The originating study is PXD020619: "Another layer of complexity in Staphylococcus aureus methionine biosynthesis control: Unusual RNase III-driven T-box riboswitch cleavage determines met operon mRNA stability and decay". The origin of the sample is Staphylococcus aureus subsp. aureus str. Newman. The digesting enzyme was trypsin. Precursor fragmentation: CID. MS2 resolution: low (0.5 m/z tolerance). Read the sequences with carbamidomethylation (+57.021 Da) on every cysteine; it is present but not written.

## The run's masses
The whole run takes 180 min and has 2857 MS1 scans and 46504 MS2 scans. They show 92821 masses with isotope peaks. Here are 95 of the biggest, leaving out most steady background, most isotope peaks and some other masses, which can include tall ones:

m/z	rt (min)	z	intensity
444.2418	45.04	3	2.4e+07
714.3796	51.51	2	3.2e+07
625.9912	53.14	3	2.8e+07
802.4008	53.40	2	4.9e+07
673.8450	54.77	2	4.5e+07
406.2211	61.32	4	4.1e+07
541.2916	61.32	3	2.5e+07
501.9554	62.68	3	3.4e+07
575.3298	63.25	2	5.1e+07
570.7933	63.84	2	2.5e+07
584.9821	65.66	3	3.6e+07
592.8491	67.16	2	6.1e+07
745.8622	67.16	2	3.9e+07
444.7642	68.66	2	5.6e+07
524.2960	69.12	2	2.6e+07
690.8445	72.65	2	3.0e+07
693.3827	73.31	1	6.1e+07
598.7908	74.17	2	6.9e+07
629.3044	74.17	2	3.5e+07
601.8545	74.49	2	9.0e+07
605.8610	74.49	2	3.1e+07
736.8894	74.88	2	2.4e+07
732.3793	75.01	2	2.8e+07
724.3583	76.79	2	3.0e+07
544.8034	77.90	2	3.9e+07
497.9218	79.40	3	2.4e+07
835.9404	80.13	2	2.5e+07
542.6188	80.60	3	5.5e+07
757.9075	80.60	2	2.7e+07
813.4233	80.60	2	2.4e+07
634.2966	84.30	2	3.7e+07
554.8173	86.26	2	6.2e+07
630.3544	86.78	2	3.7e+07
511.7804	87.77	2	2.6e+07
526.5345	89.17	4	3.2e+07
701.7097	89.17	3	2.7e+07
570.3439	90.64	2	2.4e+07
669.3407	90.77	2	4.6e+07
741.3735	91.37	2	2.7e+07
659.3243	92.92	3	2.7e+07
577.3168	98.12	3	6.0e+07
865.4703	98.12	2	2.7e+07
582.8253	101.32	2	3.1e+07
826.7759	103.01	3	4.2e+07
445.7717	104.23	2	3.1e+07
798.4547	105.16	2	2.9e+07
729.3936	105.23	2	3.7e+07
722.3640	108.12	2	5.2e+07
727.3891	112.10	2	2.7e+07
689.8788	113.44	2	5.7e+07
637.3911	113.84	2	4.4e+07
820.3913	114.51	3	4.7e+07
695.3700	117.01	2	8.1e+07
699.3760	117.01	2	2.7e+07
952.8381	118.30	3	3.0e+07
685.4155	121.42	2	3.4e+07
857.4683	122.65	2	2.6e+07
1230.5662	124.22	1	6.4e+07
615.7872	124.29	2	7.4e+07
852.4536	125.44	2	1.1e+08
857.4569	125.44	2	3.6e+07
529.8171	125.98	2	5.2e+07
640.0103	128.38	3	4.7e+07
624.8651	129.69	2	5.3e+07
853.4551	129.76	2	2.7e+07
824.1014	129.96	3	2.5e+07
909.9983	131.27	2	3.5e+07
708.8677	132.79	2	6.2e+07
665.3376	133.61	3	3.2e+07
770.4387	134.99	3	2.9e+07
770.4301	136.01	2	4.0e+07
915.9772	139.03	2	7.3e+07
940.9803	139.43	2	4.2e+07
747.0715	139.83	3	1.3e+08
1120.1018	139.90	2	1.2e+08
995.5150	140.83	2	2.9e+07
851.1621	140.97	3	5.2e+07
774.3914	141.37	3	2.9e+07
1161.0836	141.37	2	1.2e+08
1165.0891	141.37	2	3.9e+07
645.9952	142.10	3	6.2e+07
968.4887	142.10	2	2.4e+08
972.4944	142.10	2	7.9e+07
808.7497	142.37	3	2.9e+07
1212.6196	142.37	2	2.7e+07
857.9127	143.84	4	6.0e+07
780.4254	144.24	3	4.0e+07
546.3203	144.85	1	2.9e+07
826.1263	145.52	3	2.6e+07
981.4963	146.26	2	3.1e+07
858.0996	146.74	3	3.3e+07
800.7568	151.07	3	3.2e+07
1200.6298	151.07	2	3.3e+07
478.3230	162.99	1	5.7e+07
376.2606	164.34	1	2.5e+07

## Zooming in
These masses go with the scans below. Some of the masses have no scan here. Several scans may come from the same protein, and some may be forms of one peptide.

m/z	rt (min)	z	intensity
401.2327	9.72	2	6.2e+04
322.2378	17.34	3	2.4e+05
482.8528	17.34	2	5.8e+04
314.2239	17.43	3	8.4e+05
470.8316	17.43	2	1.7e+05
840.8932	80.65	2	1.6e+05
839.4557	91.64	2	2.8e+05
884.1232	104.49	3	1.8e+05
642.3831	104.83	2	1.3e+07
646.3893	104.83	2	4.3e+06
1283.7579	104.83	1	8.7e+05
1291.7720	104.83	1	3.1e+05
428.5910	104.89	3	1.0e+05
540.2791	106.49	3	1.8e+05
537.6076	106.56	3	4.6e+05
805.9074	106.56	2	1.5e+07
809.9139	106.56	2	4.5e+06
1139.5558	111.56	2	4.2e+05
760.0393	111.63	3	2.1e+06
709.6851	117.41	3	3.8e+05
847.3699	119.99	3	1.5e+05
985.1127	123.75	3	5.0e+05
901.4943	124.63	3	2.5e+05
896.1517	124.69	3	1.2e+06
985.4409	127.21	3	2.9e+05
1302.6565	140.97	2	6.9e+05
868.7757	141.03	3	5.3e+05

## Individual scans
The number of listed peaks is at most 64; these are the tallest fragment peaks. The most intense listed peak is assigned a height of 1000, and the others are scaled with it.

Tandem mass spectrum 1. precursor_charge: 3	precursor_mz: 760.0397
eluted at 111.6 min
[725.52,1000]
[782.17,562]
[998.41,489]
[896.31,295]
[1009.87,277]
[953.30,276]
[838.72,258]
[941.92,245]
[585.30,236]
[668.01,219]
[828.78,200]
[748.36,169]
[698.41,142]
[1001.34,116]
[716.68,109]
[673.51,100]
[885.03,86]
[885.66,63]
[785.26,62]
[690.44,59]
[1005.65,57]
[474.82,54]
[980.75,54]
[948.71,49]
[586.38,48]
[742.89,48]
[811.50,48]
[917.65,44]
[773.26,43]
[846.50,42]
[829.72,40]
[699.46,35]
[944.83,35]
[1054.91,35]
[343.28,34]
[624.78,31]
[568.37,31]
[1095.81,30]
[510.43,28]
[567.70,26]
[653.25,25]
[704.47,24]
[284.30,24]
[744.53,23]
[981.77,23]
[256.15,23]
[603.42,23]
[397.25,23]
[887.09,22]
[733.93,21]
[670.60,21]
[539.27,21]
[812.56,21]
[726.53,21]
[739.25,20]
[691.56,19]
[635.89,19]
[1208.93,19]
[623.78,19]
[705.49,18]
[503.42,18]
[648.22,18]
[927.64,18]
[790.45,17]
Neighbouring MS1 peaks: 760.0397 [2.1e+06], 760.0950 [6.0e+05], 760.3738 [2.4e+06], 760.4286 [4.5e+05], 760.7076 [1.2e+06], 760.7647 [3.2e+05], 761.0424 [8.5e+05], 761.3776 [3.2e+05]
Labelled peaks:
y6: 704.47
y8 +PF: 948.71
y9 +G: 1005.65
y10²⁺ +K: 567.70
y12²⁺ +SN: 668.01
y13²⁺ +D: 725.52
y14²⁺ +I: 782.17
y15²⁺ +L: 838.72
y16²⁺ +D: 896.31
y17²⁺ +N: 953.30
y18²⁺ +L: 1009.87
y18³⁺: 673.51
b5: 603.42
b5-H2O: 585.30
b6-H2O: 698.41
b7-H2O: 811.50
y13-H2O²⁺ or b6: 716.68
b18-H2O²⁺ or y18-NH3²⁺: 1001.34
Putative IDs:
1) EMLNDLIDSNKGPFNDNTIK (confidence 0.99)

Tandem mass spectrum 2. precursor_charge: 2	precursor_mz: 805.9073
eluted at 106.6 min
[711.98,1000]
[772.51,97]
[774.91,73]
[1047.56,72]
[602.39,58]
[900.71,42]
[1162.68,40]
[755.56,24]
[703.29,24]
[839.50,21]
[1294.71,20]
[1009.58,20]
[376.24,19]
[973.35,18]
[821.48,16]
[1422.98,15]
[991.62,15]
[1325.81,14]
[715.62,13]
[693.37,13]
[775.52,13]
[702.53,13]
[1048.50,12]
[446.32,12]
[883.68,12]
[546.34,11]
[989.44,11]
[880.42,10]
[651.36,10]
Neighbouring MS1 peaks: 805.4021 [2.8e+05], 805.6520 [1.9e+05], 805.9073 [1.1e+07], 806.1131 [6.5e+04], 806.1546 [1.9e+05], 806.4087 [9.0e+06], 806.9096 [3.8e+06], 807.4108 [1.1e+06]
Labelled peaks:
y4: 446.32
y6 +GV: 602.39
y8 +GL: 772.51
y9 +Q: 900.71
y10 +F: 1047.56
y11 +D: 1162.68
y13²⁺ +PY: 711.98
b7: 839.50
b9 +GL: 1009.58
b12 +GVE: 1294.71
b5-H2O: 546.34
b6-H2O: 693.37
b7-H2O: 821.48
Putative IDs:
1) TSPYDFQGLGVEGLK (confidence 0.99)

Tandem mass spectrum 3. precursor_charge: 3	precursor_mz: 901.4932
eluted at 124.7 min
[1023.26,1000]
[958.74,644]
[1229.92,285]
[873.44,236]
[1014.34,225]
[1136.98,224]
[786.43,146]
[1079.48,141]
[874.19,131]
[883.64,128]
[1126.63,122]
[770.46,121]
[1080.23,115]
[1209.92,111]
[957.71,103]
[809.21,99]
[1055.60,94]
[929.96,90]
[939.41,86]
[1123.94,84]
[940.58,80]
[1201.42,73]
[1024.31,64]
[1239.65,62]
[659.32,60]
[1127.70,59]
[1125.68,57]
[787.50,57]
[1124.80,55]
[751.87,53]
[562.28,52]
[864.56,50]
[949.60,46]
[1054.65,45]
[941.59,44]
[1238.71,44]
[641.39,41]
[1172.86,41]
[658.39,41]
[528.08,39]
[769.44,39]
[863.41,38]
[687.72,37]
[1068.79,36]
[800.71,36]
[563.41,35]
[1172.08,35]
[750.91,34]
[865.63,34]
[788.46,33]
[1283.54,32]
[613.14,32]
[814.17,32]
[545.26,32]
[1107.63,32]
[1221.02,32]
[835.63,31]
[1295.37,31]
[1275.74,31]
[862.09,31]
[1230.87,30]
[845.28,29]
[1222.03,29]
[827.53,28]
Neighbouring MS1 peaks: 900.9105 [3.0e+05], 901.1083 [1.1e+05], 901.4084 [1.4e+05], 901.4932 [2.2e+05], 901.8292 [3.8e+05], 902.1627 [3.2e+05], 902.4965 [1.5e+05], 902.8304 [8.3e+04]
Labelled peaks:
y6: 687.72
y7 +I: 800.71
y10 +PLI: 1123.94
y14²⁺: 809.21
y15²⁺ +E: 873.44
y16²⁺ +I: 929.96
y17²⁺ +G: 958.74
y18²⁺ +E: 1023.26
y20²⁺ +NI: 1136.98
y22²⁺ +DA: 1229.92
y23²⁺ +M: 1295.37
b5: 545.26
b9: 957.71
y18-H2O²⁺: 1014.34
b6-NH3: 641.39
b7-H2O: 769.44
b7-NH3: 770.46
b8-NH3: 827.53
y10+i: 1124.80
Putative IDs:
1) LMDANIEGIEDNYTPLIIK(+8.01)PSVIK(+8.01) (confidence 0.99)

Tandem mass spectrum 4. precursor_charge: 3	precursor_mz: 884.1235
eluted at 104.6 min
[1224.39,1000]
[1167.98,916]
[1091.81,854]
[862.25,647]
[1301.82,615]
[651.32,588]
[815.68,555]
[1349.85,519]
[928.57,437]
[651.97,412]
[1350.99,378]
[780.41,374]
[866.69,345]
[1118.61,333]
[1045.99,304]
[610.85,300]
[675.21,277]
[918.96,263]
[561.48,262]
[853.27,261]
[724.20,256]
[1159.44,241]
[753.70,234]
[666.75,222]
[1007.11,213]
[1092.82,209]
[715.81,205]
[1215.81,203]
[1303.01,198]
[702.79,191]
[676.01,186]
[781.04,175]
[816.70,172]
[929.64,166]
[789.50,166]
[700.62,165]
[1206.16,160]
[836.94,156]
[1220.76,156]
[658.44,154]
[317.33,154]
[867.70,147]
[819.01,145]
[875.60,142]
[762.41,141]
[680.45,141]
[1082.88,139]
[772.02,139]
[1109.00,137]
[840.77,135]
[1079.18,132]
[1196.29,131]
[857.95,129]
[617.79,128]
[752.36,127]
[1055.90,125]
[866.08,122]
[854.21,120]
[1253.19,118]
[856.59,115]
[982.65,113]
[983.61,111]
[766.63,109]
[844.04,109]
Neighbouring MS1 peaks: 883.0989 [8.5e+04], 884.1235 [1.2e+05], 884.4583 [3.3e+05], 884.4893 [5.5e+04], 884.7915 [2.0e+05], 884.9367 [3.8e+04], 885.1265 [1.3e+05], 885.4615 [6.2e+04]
Labelled peaks:
y3 +IGK: 317.33
y7: 700.62
y8 +D: 815.68
y9 +L: 928.57
y10 +Y: 1091.81
y12 +PI: 1301.82
y12²⁺: 651.32
y16²⁺: 875.60
y19²⁺ +PEN: 1045.99
b4: 561.48
b5 +P: 658.44
b10: 1220.76
b10²⁺: 610.85
b11 +E: 1349.85
b12²⁺ +P: 724.20
b13²⁺ +I: 780.41
b14²⁺ +Y: 862.25
b18²⁺: 1082.88
b20²⁺ +AV: 1167.98
b21²⁺ +I: 1224.39
b14-H2O²⁺: 853.27
y8+i: 816.70
y9+i: 929.64
y10+i: 1092.82
y12+i: 1303.01
b11+i: 1350.99
Putative IDs:
1) YRLQPENSTMEPIYLDNVAVIGK (confidence 0.99)

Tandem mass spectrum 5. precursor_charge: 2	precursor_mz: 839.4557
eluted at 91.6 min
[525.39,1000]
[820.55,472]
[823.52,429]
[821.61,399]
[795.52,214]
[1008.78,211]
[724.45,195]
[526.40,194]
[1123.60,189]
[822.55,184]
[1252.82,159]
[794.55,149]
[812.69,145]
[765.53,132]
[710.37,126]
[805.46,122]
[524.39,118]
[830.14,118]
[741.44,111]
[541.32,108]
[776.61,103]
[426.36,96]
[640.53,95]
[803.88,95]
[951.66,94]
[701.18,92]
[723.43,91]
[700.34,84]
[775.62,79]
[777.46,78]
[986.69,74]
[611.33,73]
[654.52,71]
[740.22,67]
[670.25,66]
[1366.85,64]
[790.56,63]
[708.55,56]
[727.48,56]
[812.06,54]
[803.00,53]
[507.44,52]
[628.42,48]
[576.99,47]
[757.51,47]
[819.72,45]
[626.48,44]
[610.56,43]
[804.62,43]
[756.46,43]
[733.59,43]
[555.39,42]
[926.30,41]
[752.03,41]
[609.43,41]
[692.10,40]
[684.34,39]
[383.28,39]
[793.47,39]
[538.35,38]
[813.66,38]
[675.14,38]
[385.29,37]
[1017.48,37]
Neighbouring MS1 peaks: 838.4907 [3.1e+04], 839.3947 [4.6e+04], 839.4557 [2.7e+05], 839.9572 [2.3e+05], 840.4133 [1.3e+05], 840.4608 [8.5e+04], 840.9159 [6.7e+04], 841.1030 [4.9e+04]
Labelled peaks:
y4: 525.39
y5 +D: 640.53
y6 +T: 741.44
y8 +IP: 951.66
y9 +G: 1008.78
y10 +D: 1123.60
y12 +NE: 1366.85
y13²⁺ +V: 733.59
b5: 555.39
b6 +D: 670.25
b7 +G: 727.48
y4-H2O: 507.44
y6-H2O: 723.43
y7-H2O: 820.55
b5-NH3: 538.35
b7-NH3: 710.37
b8-NH3: 823.52
y3 or b4: 426.36
y6-NH3 or y13-H2O²⁺: 724.45
y11 or b12: 1252.82
y4+i: 526.40
Putative IDs:
1) VLVNEDGIPTDVQLR(+10.01) (confidence 0.99)

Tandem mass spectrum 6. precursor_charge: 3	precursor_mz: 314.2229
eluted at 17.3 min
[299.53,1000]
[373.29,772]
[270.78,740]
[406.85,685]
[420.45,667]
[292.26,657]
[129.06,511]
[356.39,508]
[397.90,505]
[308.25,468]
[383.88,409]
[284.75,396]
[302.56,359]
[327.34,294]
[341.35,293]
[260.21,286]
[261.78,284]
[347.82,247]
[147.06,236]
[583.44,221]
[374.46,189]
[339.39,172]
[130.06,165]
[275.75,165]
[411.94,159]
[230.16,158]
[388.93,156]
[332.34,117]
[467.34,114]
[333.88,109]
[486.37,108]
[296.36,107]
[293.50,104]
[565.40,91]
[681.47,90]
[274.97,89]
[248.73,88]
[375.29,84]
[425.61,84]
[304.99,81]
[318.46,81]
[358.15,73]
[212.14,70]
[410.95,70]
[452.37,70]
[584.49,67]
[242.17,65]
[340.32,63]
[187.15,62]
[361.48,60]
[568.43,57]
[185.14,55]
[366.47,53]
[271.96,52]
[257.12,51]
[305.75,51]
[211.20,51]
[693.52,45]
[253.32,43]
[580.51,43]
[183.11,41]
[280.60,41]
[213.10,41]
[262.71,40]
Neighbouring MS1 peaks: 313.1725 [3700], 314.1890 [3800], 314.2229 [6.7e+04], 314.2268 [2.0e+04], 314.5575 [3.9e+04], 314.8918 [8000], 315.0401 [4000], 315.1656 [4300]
Labelled peaks:
y1 +K: 147.06
y2 +L: 260.21
y3 +L: 373.29
y4 +I: 486.37
y5 +P: 583.44
y5²⁺: 292.26
y6²⁺ +K: 356.39
y7²⁺ +K: 420.45
b2 +TK: 230.16
b3 +K: 358.15
b5 +PI: 568.43
b5²⁺: 284.75
b6 +L: 681.47
b7²⁺ +L: 397.90
y1-H2O: 129.06
y2-H2O: 242.17
b2-H2O: 212.14
b5-H2O²⁺: 275.75
b6-H2O²⁺: 332.34
b7-H2O²⁺: 388.93
b6²⁺ or b3-NH3: 341.35
precursor-H2O³⁺: 308.25
y3+i: 374.46
y5+i: 584.49
Putative IDs:
1) TKKPILLK (confidence 0.99)

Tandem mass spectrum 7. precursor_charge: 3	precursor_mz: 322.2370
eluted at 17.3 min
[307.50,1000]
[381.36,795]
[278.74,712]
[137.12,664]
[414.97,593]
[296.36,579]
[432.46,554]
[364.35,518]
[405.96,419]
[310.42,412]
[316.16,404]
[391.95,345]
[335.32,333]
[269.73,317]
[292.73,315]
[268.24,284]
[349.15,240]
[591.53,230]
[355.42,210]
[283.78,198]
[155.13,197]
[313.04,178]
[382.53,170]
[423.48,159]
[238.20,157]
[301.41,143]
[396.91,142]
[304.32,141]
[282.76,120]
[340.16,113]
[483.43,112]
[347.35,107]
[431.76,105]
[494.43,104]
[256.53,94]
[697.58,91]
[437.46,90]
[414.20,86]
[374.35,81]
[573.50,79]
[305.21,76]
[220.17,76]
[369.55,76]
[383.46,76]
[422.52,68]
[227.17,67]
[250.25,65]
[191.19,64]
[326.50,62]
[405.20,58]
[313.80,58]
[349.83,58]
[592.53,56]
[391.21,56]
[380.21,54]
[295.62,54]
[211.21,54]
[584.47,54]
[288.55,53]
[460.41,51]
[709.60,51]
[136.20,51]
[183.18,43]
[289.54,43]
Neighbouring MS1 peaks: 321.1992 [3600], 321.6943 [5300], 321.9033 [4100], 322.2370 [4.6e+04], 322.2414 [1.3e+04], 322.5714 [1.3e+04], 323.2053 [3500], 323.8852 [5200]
Labelled peaks:
y1 +K(+8.01): 155.13
y2 +L: 268.24
y3 +L: 381.36
y3²⁺: 191.19
y4 +I: 494.43
y5 +P: 591.53
y5²⁺: 296.36
y6²⁺ +K(+8.01): 364.35
y7²⁺ +K(+8.01): 432.46
b2 +TK(+8.01): 238.20
b3 +K(+8.01): 374.35
b5 +PI: 584.47
b5²⁺: 292.73
b6 +L: 697.58
b6²⁺: 349.15
b7²⁺ +L: 405.96
y1-H2O: 137.12
y2-H2O: 250.25
b2-H2O: 220.17
b5-H2O²⁺: 283.78
b7-H2O²⁺: 396.91
y3+i: 382.53
y5+i: 592.53
Putative IDs:
1) TK(+8.01)K(+8.01)PILLK(+8.01) (confidence 0.99)

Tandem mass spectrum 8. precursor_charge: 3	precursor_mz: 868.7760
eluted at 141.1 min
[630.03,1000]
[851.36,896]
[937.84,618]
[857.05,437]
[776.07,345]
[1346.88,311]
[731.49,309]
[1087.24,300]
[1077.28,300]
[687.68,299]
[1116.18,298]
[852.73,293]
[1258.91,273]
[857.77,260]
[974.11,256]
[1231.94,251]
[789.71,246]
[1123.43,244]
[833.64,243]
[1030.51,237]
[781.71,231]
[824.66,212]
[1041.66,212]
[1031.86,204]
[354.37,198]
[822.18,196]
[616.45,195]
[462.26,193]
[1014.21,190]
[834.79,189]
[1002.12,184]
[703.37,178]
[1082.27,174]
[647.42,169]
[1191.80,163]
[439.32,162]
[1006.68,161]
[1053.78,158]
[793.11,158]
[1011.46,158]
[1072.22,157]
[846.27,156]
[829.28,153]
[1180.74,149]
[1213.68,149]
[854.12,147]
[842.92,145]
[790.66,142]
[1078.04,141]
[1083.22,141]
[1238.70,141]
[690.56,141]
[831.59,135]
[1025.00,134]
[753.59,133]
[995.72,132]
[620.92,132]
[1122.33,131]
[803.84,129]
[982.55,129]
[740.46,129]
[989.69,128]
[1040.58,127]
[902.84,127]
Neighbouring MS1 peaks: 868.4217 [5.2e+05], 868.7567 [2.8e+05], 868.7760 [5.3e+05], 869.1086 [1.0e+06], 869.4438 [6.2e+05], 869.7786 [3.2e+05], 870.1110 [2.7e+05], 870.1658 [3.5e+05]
Labelled peaks:
y7: 789.71
y8 +I: 902.84
y9 +S: 989.69
y12 +PDG: 1258.91
y12²⁺: 630.03
y13²⁺ +D: 687.68
y15²⁺ +GM: 781.71
y18²⁺ +PTN: 937.84
y19²⁺ +E: 1002.12
y21²⁺ +LD: 1116.18
b6: 731.49
b11: 1231.94
b12 +D: 1346.88
b20²⁺: 1072.22
b19-H2O²⁺: 1006.68
y7+i: 790.66
Putative IDs:
1) FLILDEPTNGMDPDGSIDVLTTIK (confidence 0.90)

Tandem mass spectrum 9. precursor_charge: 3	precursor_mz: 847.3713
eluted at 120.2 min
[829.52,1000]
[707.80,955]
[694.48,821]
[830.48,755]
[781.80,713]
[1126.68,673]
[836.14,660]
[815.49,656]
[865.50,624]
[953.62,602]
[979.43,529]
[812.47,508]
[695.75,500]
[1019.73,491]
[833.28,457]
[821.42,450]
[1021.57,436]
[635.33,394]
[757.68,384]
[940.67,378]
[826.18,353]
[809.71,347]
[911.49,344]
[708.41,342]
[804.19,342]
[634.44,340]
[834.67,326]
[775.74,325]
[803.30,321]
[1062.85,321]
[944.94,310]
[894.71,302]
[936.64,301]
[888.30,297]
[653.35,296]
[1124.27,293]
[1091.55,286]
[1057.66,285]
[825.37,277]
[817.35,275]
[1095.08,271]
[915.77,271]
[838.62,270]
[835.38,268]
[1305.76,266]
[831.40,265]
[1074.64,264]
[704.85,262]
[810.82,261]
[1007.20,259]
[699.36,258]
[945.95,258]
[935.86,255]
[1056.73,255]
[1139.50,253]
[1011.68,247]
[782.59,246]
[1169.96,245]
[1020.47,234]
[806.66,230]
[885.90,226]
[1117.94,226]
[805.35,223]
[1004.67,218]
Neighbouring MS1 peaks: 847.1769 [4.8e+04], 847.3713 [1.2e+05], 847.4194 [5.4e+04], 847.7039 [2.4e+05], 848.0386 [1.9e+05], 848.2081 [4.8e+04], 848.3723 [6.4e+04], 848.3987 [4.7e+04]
Labelled peaks:
y6: 694.48
y8 +GN: 865.50
y9 +N: 979.43
y10 +F: 1126.68
y14²⁺: 815.49
y16²⁺ +FE: 953.62
y18²⁺ +NQ: 1074.64
b5: 635.33
b7 +FE: 911.49
b10²⁺ +NQN: 634.44
b11²⁺ +F: 707.80
b13²⁺ +FN: 838.62
b19²⁺: 1124.27
b17-H2O²⁺: 1007.20
Putative IDs:
1) MNFNQFENQNFFNGNPSDTFK (confidence 0.90)

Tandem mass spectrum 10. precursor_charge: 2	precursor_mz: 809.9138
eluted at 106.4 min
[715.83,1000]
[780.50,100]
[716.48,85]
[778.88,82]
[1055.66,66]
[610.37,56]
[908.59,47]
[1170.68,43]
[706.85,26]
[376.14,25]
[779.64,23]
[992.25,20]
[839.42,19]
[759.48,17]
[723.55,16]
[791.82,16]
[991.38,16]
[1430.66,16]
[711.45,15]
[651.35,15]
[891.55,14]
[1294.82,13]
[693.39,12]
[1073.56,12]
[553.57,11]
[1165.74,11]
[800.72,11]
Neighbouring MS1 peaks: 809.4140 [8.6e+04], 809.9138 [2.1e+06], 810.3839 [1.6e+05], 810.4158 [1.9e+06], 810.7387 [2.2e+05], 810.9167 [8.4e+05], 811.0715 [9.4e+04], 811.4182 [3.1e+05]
Relative to scan 2, this peptide measures about 8.01 Da heavier. The peaks in common include that scan's b7. Shifted by that mass: scan 2's y6 to 610.37, y8 to 780.50, y9 to 908.59, y10 to 1055.66, y11 to 1170.68.
Labelled peaks:
y6: 610.37
y8 +GL: 780.50
y9 +Q: 908.59
y10 +F: 1055.66
y11 +D: 1170.68
y13²⁺ +PY: 715.83
b7: 839.42
y13-H2O²⁺: 706.85
b6-H2O: 693.39
Putative IDs:
1) TSPYDFQGLGVEGLK(+8.01) (confidence 0.99)

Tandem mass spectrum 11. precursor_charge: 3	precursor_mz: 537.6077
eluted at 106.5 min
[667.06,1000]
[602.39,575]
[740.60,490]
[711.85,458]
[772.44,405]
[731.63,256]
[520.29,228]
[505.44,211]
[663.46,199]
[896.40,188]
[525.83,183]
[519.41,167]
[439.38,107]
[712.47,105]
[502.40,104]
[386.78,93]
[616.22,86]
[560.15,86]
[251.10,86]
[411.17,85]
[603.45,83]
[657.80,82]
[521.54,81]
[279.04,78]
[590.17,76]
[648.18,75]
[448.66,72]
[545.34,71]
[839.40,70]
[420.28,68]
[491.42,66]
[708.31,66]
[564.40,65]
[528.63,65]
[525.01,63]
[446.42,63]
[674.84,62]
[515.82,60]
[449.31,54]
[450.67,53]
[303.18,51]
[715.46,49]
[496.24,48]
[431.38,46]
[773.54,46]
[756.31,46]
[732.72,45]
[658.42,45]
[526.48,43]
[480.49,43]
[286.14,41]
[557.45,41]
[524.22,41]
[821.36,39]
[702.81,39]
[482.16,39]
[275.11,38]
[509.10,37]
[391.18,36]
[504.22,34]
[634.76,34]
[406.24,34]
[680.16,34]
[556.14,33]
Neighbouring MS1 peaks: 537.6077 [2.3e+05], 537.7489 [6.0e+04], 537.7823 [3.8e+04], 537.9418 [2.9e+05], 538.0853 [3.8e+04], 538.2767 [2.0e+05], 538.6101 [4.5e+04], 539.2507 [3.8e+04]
The same neutral mass as scan 2, at another charge and at about the same time. Recurring here: scan 2's b7, y4, y6, y8 and y13²⁺.
Labelled peaks:
y4: 446.42
y5 +V: 545.34
y6 +G: 602.39
y7 +L: 715.46
y8 +G: 772.44
y8²⁺: 386.78
y12²⁺: 663.46
y13²⁺ +P: 711.85
b3 +TSP: 286.14
b4 +Y: 449.31
b7 +DFQ: 839.40
b8 +G: 896.40
b9²⁺ +L: 505.44
b7-H2O²⁺: 411.17
y6+i: 603.45
y8+i: 773.54
Putative IDs:
1) TSPYDFQGLGVEGLK (confidence 0.99)

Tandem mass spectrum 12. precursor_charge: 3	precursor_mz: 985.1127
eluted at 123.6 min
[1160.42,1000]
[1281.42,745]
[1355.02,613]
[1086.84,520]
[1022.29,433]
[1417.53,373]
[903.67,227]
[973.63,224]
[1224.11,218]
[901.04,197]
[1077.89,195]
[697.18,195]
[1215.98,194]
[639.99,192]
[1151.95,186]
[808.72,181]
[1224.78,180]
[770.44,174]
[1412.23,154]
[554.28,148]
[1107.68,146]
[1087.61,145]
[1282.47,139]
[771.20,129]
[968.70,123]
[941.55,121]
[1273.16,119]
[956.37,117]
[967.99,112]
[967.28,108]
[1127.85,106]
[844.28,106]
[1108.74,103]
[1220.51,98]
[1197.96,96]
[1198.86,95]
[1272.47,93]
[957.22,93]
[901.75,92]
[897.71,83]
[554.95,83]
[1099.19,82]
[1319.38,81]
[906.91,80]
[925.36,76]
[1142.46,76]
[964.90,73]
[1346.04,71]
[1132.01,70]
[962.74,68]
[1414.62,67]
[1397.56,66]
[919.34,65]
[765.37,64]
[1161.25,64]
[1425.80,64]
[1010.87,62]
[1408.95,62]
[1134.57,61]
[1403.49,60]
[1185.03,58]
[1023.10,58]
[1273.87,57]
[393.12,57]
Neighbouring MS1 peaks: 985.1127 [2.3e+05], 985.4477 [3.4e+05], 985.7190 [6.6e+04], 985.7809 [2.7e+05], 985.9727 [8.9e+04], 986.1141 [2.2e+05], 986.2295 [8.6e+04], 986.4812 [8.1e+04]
Relative to scan 9, the neutral mass is about 413.22 Da heavier. Shifted by that mass, divided by the ion's charge: that scan's y6 to 1107.68 (y10 here), y14²⁺ to 1022.29 (y18²⁺ here), y16²⁺ to 1160.42 (y20²⁺ here), y18²⁺ to 1281.42 (y22²⁺ here).
Labelled peaks:
y10: 1107.68
y10²⁺: 554.28
y12²⁺ +GN: 639.99
y13²⁺ +N: 697.18
y14²⁺ +F: 770.44
y15²⁺ +F: 844.28
y16²⁺ +N: 901.04
y17²⁺ +Q: 964.90
y18²⁺ +N: 1022.29
y19²⁺ +E: 1086.84
y20²⁺ +F: 1160.42
y21²⁺ +Q: 1224.11
y22²⁺ +N: 1281.42
y23²⁺ +F: 1355.02
y23³⁺: 903.67
y24³⁺ +N: 941.55
b3 +MNF: 393.12
b11: 1414.62
b20²⁺: 1197.96
b22²⁺ +KD: 1319.38
b6-NH3: 765.37
b11-NH3: 1397.56
y10+i: 1108.74
Putative IDs:
1) MNFNQFENQNFFNGNPSDTFKDLGK (confidence 0.99)

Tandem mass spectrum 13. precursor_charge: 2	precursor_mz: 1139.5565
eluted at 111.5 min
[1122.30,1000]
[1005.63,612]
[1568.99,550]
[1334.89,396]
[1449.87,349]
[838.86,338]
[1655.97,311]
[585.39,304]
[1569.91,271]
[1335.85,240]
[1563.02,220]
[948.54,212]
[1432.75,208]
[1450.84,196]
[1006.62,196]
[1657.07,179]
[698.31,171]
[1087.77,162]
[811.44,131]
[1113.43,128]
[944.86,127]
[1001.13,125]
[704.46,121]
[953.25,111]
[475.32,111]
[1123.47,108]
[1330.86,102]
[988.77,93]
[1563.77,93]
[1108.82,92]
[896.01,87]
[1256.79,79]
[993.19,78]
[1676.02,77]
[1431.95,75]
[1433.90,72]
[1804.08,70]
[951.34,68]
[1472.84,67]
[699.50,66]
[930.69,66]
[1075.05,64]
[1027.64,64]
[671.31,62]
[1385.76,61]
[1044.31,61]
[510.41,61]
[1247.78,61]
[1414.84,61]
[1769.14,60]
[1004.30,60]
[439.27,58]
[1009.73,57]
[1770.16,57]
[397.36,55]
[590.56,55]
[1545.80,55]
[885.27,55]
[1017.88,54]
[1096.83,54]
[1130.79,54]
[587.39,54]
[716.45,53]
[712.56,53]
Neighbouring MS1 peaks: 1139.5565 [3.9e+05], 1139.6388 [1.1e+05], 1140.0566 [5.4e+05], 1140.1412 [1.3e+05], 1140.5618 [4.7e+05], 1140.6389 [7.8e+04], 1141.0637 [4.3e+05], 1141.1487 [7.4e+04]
The same neutral mass as scan 1, at another charge and at about the same time. Recurring here: that scan's y6, y8, y9, y15²⁺, y16²⁺, y17²⁺ and y18²⁺.
Labelled peaks:
y4: 475.32
y5 +D: 590.56
y6 +N: 704.46
y8 +PF: 948.54
y9 +G: 1005.63
y11 +NK: 1247.78
y12 +S: 1334.89
y13 +D: 1449.87
y14 +I: 1563.02
y15 +L: 1676.02
y15²⁺: 838.86
y16²⁺ +D: 896.01
y17²⁺ +N: 953.25
y18²⁺ +L: 1009.73
b6: 716.45
b12: 1330.86
b16: 1804.08
y8-H2O: 930.69
y13-H2O: 1431.95
y13-NH3: 1432.75
y14-NH3: 1545.80
b5-H2O: 585.39
b6-H2O: 698.31
b7-H2O: 811.44
b11-NH3: 1256.79
precursor-H2O²⁺: 1130.79
y9+i: 1006.62
y12+i: 1335.85
y13-NH3+i: 1433.90
y13+i: 1450.84
Putative IDs:
1) EMLNDLIDSNKGPFNDNTIK (confidence 0.99)

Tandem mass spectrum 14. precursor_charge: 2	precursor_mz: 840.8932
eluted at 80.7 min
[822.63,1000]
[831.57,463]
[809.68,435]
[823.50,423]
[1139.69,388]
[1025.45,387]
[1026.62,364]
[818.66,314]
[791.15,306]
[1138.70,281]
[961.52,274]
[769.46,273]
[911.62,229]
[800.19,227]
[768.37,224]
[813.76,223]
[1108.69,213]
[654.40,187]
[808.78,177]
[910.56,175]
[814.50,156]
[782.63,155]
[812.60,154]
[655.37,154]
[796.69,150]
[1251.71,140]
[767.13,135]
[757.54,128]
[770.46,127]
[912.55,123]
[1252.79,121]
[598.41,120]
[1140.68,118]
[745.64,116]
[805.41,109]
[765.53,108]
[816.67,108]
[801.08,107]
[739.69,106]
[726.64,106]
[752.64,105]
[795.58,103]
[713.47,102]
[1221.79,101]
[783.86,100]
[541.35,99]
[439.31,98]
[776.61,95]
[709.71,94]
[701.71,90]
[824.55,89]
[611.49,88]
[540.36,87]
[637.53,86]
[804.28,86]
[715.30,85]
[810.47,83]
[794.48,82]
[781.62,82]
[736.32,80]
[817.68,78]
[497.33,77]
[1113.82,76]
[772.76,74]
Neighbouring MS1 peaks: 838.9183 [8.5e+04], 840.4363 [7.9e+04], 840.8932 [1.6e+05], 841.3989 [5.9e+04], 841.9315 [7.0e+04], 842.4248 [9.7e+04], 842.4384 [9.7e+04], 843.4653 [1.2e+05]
Labelled peaks:
y4: 497.33
y5 +T: 598.41
y6 +D: 713.47
y7 +T: 814.50
y8 +F: 961.52
y9 +F: 1108.69
y11²⁺ +AQ: 654.40
precursor-H2O²⁺: 831.57
Putative IDs:
1) MLEAQFFTDTGQHR (confidence 0.90)

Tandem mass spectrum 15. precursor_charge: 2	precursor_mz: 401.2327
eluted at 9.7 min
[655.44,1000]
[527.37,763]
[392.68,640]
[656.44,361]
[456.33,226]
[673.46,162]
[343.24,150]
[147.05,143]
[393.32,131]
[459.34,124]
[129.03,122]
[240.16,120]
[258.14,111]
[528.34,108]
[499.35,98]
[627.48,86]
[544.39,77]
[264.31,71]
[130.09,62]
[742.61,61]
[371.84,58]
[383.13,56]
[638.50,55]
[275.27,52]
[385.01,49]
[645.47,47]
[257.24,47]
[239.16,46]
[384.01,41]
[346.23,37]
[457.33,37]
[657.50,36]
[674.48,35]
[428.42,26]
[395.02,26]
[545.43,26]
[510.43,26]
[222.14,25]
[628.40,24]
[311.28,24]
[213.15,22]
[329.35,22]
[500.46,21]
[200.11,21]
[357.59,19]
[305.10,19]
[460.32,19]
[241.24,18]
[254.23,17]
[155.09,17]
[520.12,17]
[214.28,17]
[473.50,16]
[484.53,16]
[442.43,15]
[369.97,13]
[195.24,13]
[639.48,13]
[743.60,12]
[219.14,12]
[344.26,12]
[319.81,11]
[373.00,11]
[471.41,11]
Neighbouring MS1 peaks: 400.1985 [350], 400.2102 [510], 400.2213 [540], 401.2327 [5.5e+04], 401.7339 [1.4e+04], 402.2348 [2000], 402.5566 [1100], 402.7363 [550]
Labelled peaks:
y1 +K: 147.05
y2 +Q: 275.27
y3 +A: 346.23
y4 +L: 459.34
y6 +GE: 645.47
b3 +RGE: 343.24
b4 +L: 456.33
b5 +A: 527.37
b6 +Q: 655.44
y2-H2O: 257.24
y2-NH3: 258.14
b5-NH3: 510.43
a5: 499.35
a1 or y1-H2O: 129.03
y6-H2O or a6: 627.48
precursor-H2O²⁺: 392.68
b4+i: 457.33
y4+i: 460.32
b5+i: 528.34
b6+i: 656.44
Putative IDs:
1) RGELAQK (confidence 0.99)

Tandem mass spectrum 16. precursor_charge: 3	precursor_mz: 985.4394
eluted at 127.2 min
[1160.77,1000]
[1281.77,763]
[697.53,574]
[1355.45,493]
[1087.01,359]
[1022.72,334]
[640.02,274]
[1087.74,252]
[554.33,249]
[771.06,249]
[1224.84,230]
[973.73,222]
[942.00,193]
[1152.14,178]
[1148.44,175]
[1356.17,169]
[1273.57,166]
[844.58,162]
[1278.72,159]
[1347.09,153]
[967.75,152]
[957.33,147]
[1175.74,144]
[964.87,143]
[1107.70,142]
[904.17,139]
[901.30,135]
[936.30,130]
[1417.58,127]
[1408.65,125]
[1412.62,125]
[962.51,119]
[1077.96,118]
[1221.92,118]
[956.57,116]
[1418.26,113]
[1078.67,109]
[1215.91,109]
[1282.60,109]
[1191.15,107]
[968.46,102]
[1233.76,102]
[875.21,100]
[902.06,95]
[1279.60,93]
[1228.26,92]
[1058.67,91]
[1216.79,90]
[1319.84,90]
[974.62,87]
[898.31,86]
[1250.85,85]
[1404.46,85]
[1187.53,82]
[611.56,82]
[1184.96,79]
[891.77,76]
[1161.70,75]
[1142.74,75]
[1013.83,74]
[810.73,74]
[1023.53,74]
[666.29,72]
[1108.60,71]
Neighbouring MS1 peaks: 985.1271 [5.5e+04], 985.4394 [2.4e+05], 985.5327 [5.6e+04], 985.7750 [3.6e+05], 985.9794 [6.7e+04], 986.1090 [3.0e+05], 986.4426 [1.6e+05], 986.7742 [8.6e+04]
Compared with scan 12, the neutral mass is about 0.98 Da heavier. Recurring here: scan 12's y15²⁺, y16²⁺, y18²⁺, y19²⁺, y20²⁺, y22²⁺, y23²⁺ and y24³⁺.
Labelled peaks:
y10: 1107.70
y10²⁺: 554.33
y12 +GN: 1278.72
y12²⁺: 640.02
y13²⁺ +N(+0.98): 697.53
y14²⁺ +F: 771.06
y15²⁺ +F: 844.58
y16²⁺ +N: 901.30
y18²⁺ +NQ: 1022.72
y19²⁺ +E: 1087.01
y20²⁺ +F: 1160.77
y21²⁺ +Q: 1224.84
y22²⁺ +N: 1281.77
y23²⁺ +F: 1355.45
y24²⁺ +N: 1412.62
y24³⁺: 942.00
b22²⁺: 1319.84
b24²⁺ +LG: 1404.46
y10+i: 1108.60
y12+i: 1279.60
Putative IDs:
1) MNFNQFENQNFFN(+0.98)GNPSDTFKDLGK (confidence 0.85)
2) MNFNQFENQNFFNGN(+0.98)PSDTFKDLGK (confidence 0.05)
The peaks do not settle the modification site.

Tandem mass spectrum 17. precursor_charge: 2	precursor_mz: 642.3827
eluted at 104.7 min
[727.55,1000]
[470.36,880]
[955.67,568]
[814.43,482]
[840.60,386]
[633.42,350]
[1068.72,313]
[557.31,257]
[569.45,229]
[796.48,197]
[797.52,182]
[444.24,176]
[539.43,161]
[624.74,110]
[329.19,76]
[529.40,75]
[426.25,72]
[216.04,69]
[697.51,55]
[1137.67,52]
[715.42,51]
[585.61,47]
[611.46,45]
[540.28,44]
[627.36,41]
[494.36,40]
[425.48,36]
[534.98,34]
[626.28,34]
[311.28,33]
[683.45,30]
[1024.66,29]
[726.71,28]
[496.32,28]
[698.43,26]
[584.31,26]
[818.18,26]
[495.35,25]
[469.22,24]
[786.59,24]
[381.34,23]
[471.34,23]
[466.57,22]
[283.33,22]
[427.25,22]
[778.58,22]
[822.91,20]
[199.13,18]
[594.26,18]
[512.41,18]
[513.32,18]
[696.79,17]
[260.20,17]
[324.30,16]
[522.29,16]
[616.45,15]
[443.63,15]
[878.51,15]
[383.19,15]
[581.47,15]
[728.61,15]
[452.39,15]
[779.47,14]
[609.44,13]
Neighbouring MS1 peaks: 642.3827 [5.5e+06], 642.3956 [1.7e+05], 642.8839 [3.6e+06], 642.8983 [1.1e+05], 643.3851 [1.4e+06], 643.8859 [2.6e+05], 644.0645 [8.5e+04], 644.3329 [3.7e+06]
Labelled peaks:
y2 +LK: 260.20
y4 +PI: 470.36
y5 +V: 569.45
y7 +SA: 727.55
y8 +I: 840.60
y9 +D: 955.67
y10 +L: 1068.72
y10²⁺: 534.98
y11²⁺ +T: 585.61
b2 +NT: 216.04
b3 +L: 329.19
b4 +D: 444.24
b5 +I: 557.31
b7 +SA: 715.42
b8 +V: 814.43
b10 +PI: 1024.66
b11 +L: 1137.67
y4-H2O: 452.39
b2-NH3: 199.13
b3-H2O: 311.28
b4-H2O: 426.25
b5-H2O: 539.43
b6-H2O: 626.28
b6-NH3: 627.36
b7-H2O: 697.51
b8-H2O: 796.48
a5: 529.40
precursor-H2O²⁺: 633.42
y4+i: 471.34
y7+i: 728.61
Putative IDs:
1) NTLDISAVPILK (confidence 0.99)

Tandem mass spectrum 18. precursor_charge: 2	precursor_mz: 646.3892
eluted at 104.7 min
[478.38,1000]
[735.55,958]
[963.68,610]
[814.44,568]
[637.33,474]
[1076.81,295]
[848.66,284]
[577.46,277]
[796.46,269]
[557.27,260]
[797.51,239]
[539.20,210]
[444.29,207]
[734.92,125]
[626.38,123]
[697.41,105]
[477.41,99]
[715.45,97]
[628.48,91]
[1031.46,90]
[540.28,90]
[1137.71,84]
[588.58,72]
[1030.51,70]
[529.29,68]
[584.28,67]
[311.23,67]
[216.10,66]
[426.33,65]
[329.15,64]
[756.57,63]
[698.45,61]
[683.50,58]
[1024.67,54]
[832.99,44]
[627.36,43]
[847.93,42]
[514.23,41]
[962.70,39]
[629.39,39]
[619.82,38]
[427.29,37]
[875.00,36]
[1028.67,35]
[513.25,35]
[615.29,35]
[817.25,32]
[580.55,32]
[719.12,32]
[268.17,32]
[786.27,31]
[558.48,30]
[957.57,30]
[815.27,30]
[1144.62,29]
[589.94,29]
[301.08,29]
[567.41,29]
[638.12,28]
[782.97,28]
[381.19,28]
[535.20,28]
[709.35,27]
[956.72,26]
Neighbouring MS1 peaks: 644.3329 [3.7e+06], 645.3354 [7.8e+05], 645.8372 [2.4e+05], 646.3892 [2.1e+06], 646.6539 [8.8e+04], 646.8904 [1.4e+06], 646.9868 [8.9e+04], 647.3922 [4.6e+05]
Relative to scan 17, the neutral mass is about 8.01 Da heavier. The peaks in common include that scan's b2, b3, b4, b5, b7, b8, b10 and b11. Moved by the same mass: that scan's y2 to 268.17, y4 to 478.38, y5 to 577.46, y7 to 735.55, y8 to 848.66.
Labelled peaks:
y2 +LK(+8.01): 268.17
y4 +PI: 478.38
y5 +V: 577.46
y7 +SA: 735.55
y8 +I: 848.66
y9 +D: 963.68
y10 +L: 1076.81
b2 +NT: 216.10
b3 +L: 329.15
b4 +D: 444.29
b5 +I: 557.27
b7 +SA: 715.45
b8 +V: 814.44
b10 +PI: 1024.67
b11 +L: 1137.71
b3-H2O: 311.23
b4-H2O: 426.33
b6-H2O: 626.38
b7-H2O: 697.41
b8-H2O: 796.46
a5: 529.29
y10²⁺ or b5-H2O: 539.20
precursor-H2O²⁺: 637.33
b8+i: 815.27
Putative IDs:
1) NTLDISAVPILK(+8.01) (confidence 0.99)

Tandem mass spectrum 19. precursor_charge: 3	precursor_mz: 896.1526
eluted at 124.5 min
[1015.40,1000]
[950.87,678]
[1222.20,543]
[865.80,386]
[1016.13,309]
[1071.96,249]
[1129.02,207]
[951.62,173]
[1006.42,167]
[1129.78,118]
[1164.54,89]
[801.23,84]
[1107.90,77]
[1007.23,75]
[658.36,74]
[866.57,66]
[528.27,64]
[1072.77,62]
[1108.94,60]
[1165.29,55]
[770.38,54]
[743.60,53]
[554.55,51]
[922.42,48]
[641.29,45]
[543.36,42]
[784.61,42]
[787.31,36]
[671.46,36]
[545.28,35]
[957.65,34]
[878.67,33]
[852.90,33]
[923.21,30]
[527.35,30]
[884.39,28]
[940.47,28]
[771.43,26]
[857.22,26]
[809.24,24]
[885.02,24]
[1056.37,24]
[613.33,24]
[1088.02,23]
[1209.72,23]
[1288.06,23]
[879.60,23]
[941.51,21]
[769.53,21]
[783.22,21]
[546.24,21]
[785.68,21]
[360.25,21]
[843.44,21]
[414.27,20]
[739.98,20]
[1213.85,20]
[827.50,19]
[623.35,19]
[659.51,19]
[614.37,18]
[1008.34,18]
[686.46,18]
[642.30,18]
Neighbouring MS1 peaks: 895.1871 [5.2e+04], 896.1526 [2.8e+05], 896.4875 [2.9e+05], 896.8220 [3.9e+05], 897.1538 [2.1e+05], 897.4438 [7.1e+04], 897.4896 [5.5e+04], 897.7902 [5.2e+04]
Relative to scan 3, this peptide measures about 16.02 Da lighter. The peaks in common include that scan's b5 and b9. Moved by the same mass, divided by the ion's charge: scan 3's y6 to 671.46, y7 to 784.61, y10 to 1107.90, y14²⁺ to 801.23, y15²⁺ to 865.80.
Labelled peaks:
y5: 543.36
y6 +K: 671.46
y7 +I: 784.61
y10 +PLI: 1107.90
y13²⁺ +NYT: 743.60
y14²⁺ +D: 801.23
y15²⁺ +E: 865.80
y17²⁺ +GI: 950.87
y18²⁺ +E: 1015.40
y19²⁺ +I: 1071.96
y20²⁺ +N: 1129.02
b3 +LMD: 360.25
b5 +AN: 545.28
b7 +IE: 787.31
b9 +GI: 957.65
b13²⁺: 739.98
b6-NH3: 641.29
b7-NH3: 770.38
b9-NH3: 940.47
y18-H2O²⁺ or y18-NH3²⁺: 1006.42
b21²⁺ or y21²⁺: 1164.54
b6-NH3+i: 642.30
b7-NH3+i: 771.43
y7+i: 785.68
y10+i: 1108.94
Putative IDs:
1) LMDANIEGIEDNYTPLIIKPSVIK (confidence 0.99)

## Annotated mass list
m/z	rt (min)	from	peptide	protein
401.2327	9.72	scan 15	RGELAQK	DAHP synthetase-chorismate mutase (A0A0H3K927)
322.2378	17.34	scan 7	TK(+8.01)K(+8.01)PILLK(+8.01)	DAHP synthetase-chorismate mutase (A0A0H3K927)
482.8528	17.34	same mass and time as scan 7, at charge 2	TK(+8.01)K(+8.01)PILLK(+8.01)	DAHP synthetase-chorismate mutase (A0A0H3K927)
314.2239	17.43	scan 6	TKKPILLK	DAHP synthetase-chorismate mutase (A0A0H3K927)
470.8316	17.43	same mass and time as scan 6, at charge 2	TKKPILLK	DAHP synthetase-chorismate mutase (A0A0H3K927)
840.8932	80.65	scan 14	MLEAQFFTDTGQHR	protein-serine/threonine phosphatase (A0A0H3K886)
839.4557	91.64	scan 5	VLVNEDGIPTDVQLR(+10.01)	rnr
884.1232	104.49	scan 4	YRLQPENSTMEPIYLDNVAVIGK	lexA
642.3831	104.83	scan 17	NTLDISAVPILK	DAHP synthetase-chorismate mutase (A0A0H3K927)
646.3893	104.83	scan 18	NTLDISAVPILK(+8.01)	DAHP synthetase-chorismate mutase (A0A0H3K927)
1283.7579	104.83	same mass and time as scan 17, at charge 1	NTLDISAVPILK	DAHP synthetase-chorismate mutase (A0A0H3K927)
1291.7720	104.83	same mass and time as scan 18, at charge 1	NTLDISAVPILK(+8.01)	DAHP synthetase-chorismate mutase (A0A0H3K927)
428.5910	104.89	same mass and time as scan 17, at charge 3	NTLDISAVPILK	DAHP synthetase-chorismate mutase (A0A0H3K927)
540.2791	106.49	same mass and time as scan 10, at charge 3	TSPYDFQGLGVEGLK(+8.01)	DAHP synthetase-chorismate mutase (A0A0H3K927)
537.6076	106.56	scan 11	TSPYDFQGLGVEGLK	DAHP synthetase-chorismate mutase (A0A0H3K927)
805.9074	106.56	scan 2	TSPYDFQGLGVEGLK	DAHP synthetase-chorismate mutase (A0A0H3K927)
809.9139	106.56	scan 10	TSPYDFQGLGVEGLK(+8.01)	DAHP synthetase-chorismate mutase (A0A0H3K927)
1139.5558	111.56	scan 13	EMLNDLIDSNKGPFNDNTIK	DAHP synthetase-chorismate mutase (A0A0H3K927)
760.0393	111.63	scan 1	EMLNDLIDSNKGPFNDNTIK	DAHP synthetase-chorismate mutase (A0A0H3K927)
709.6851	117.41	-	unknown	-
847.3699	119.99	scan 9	MNFNQFENQNFFNGNPSDTFK	Small heat shock protein (A0A2X3WAT2)
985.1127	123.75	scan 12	MNFNQFENQNFFNGNPSDTFKDLGK	Small heat shock protein (A0A2X3WAT2)
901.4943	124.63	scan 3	LMDANIEGIEDNYTPLIIK(+8.01)PSVIK(+8.01)	aroA
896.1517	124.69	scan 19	LMDANIEGIEDNYTPLIIKPSVIK	aroA
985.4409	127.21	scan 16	MNFNQFENQNFFN(+0.98)GNPSDTFKDLGK (site uncertain)	Small heat shock protein (A0A2X3WAT2)
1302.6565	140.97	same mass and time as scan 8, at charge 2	FLILDEPTNGMDPDGSIDVLTTIK	ABC transporter ATP-binding protein (A0A0H3K9G3)
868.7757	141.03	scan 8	FLILDEPTNGMDPDGSIDVLTTIK	ABC transporter ATP-binding protein (A0A0H3K9G3)

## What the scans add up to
- Scans 1, 2, 6, 7, 10, 11, 13, 15, 17 and 18: 5 peptides of DAHP synthetase-chorismate mutase (NWMN_1630, A0A0H3K927). These scans cover residues 26-32, 52-71, 158-172, 224-231 and 272-283 of its 363 residues.
- Scans 9, 12 and 16: 2 peptides of Small heat shock protein (M1K003_0928, A0A2X3WAT2). These scans cover residues 1-25 of its 140 residues.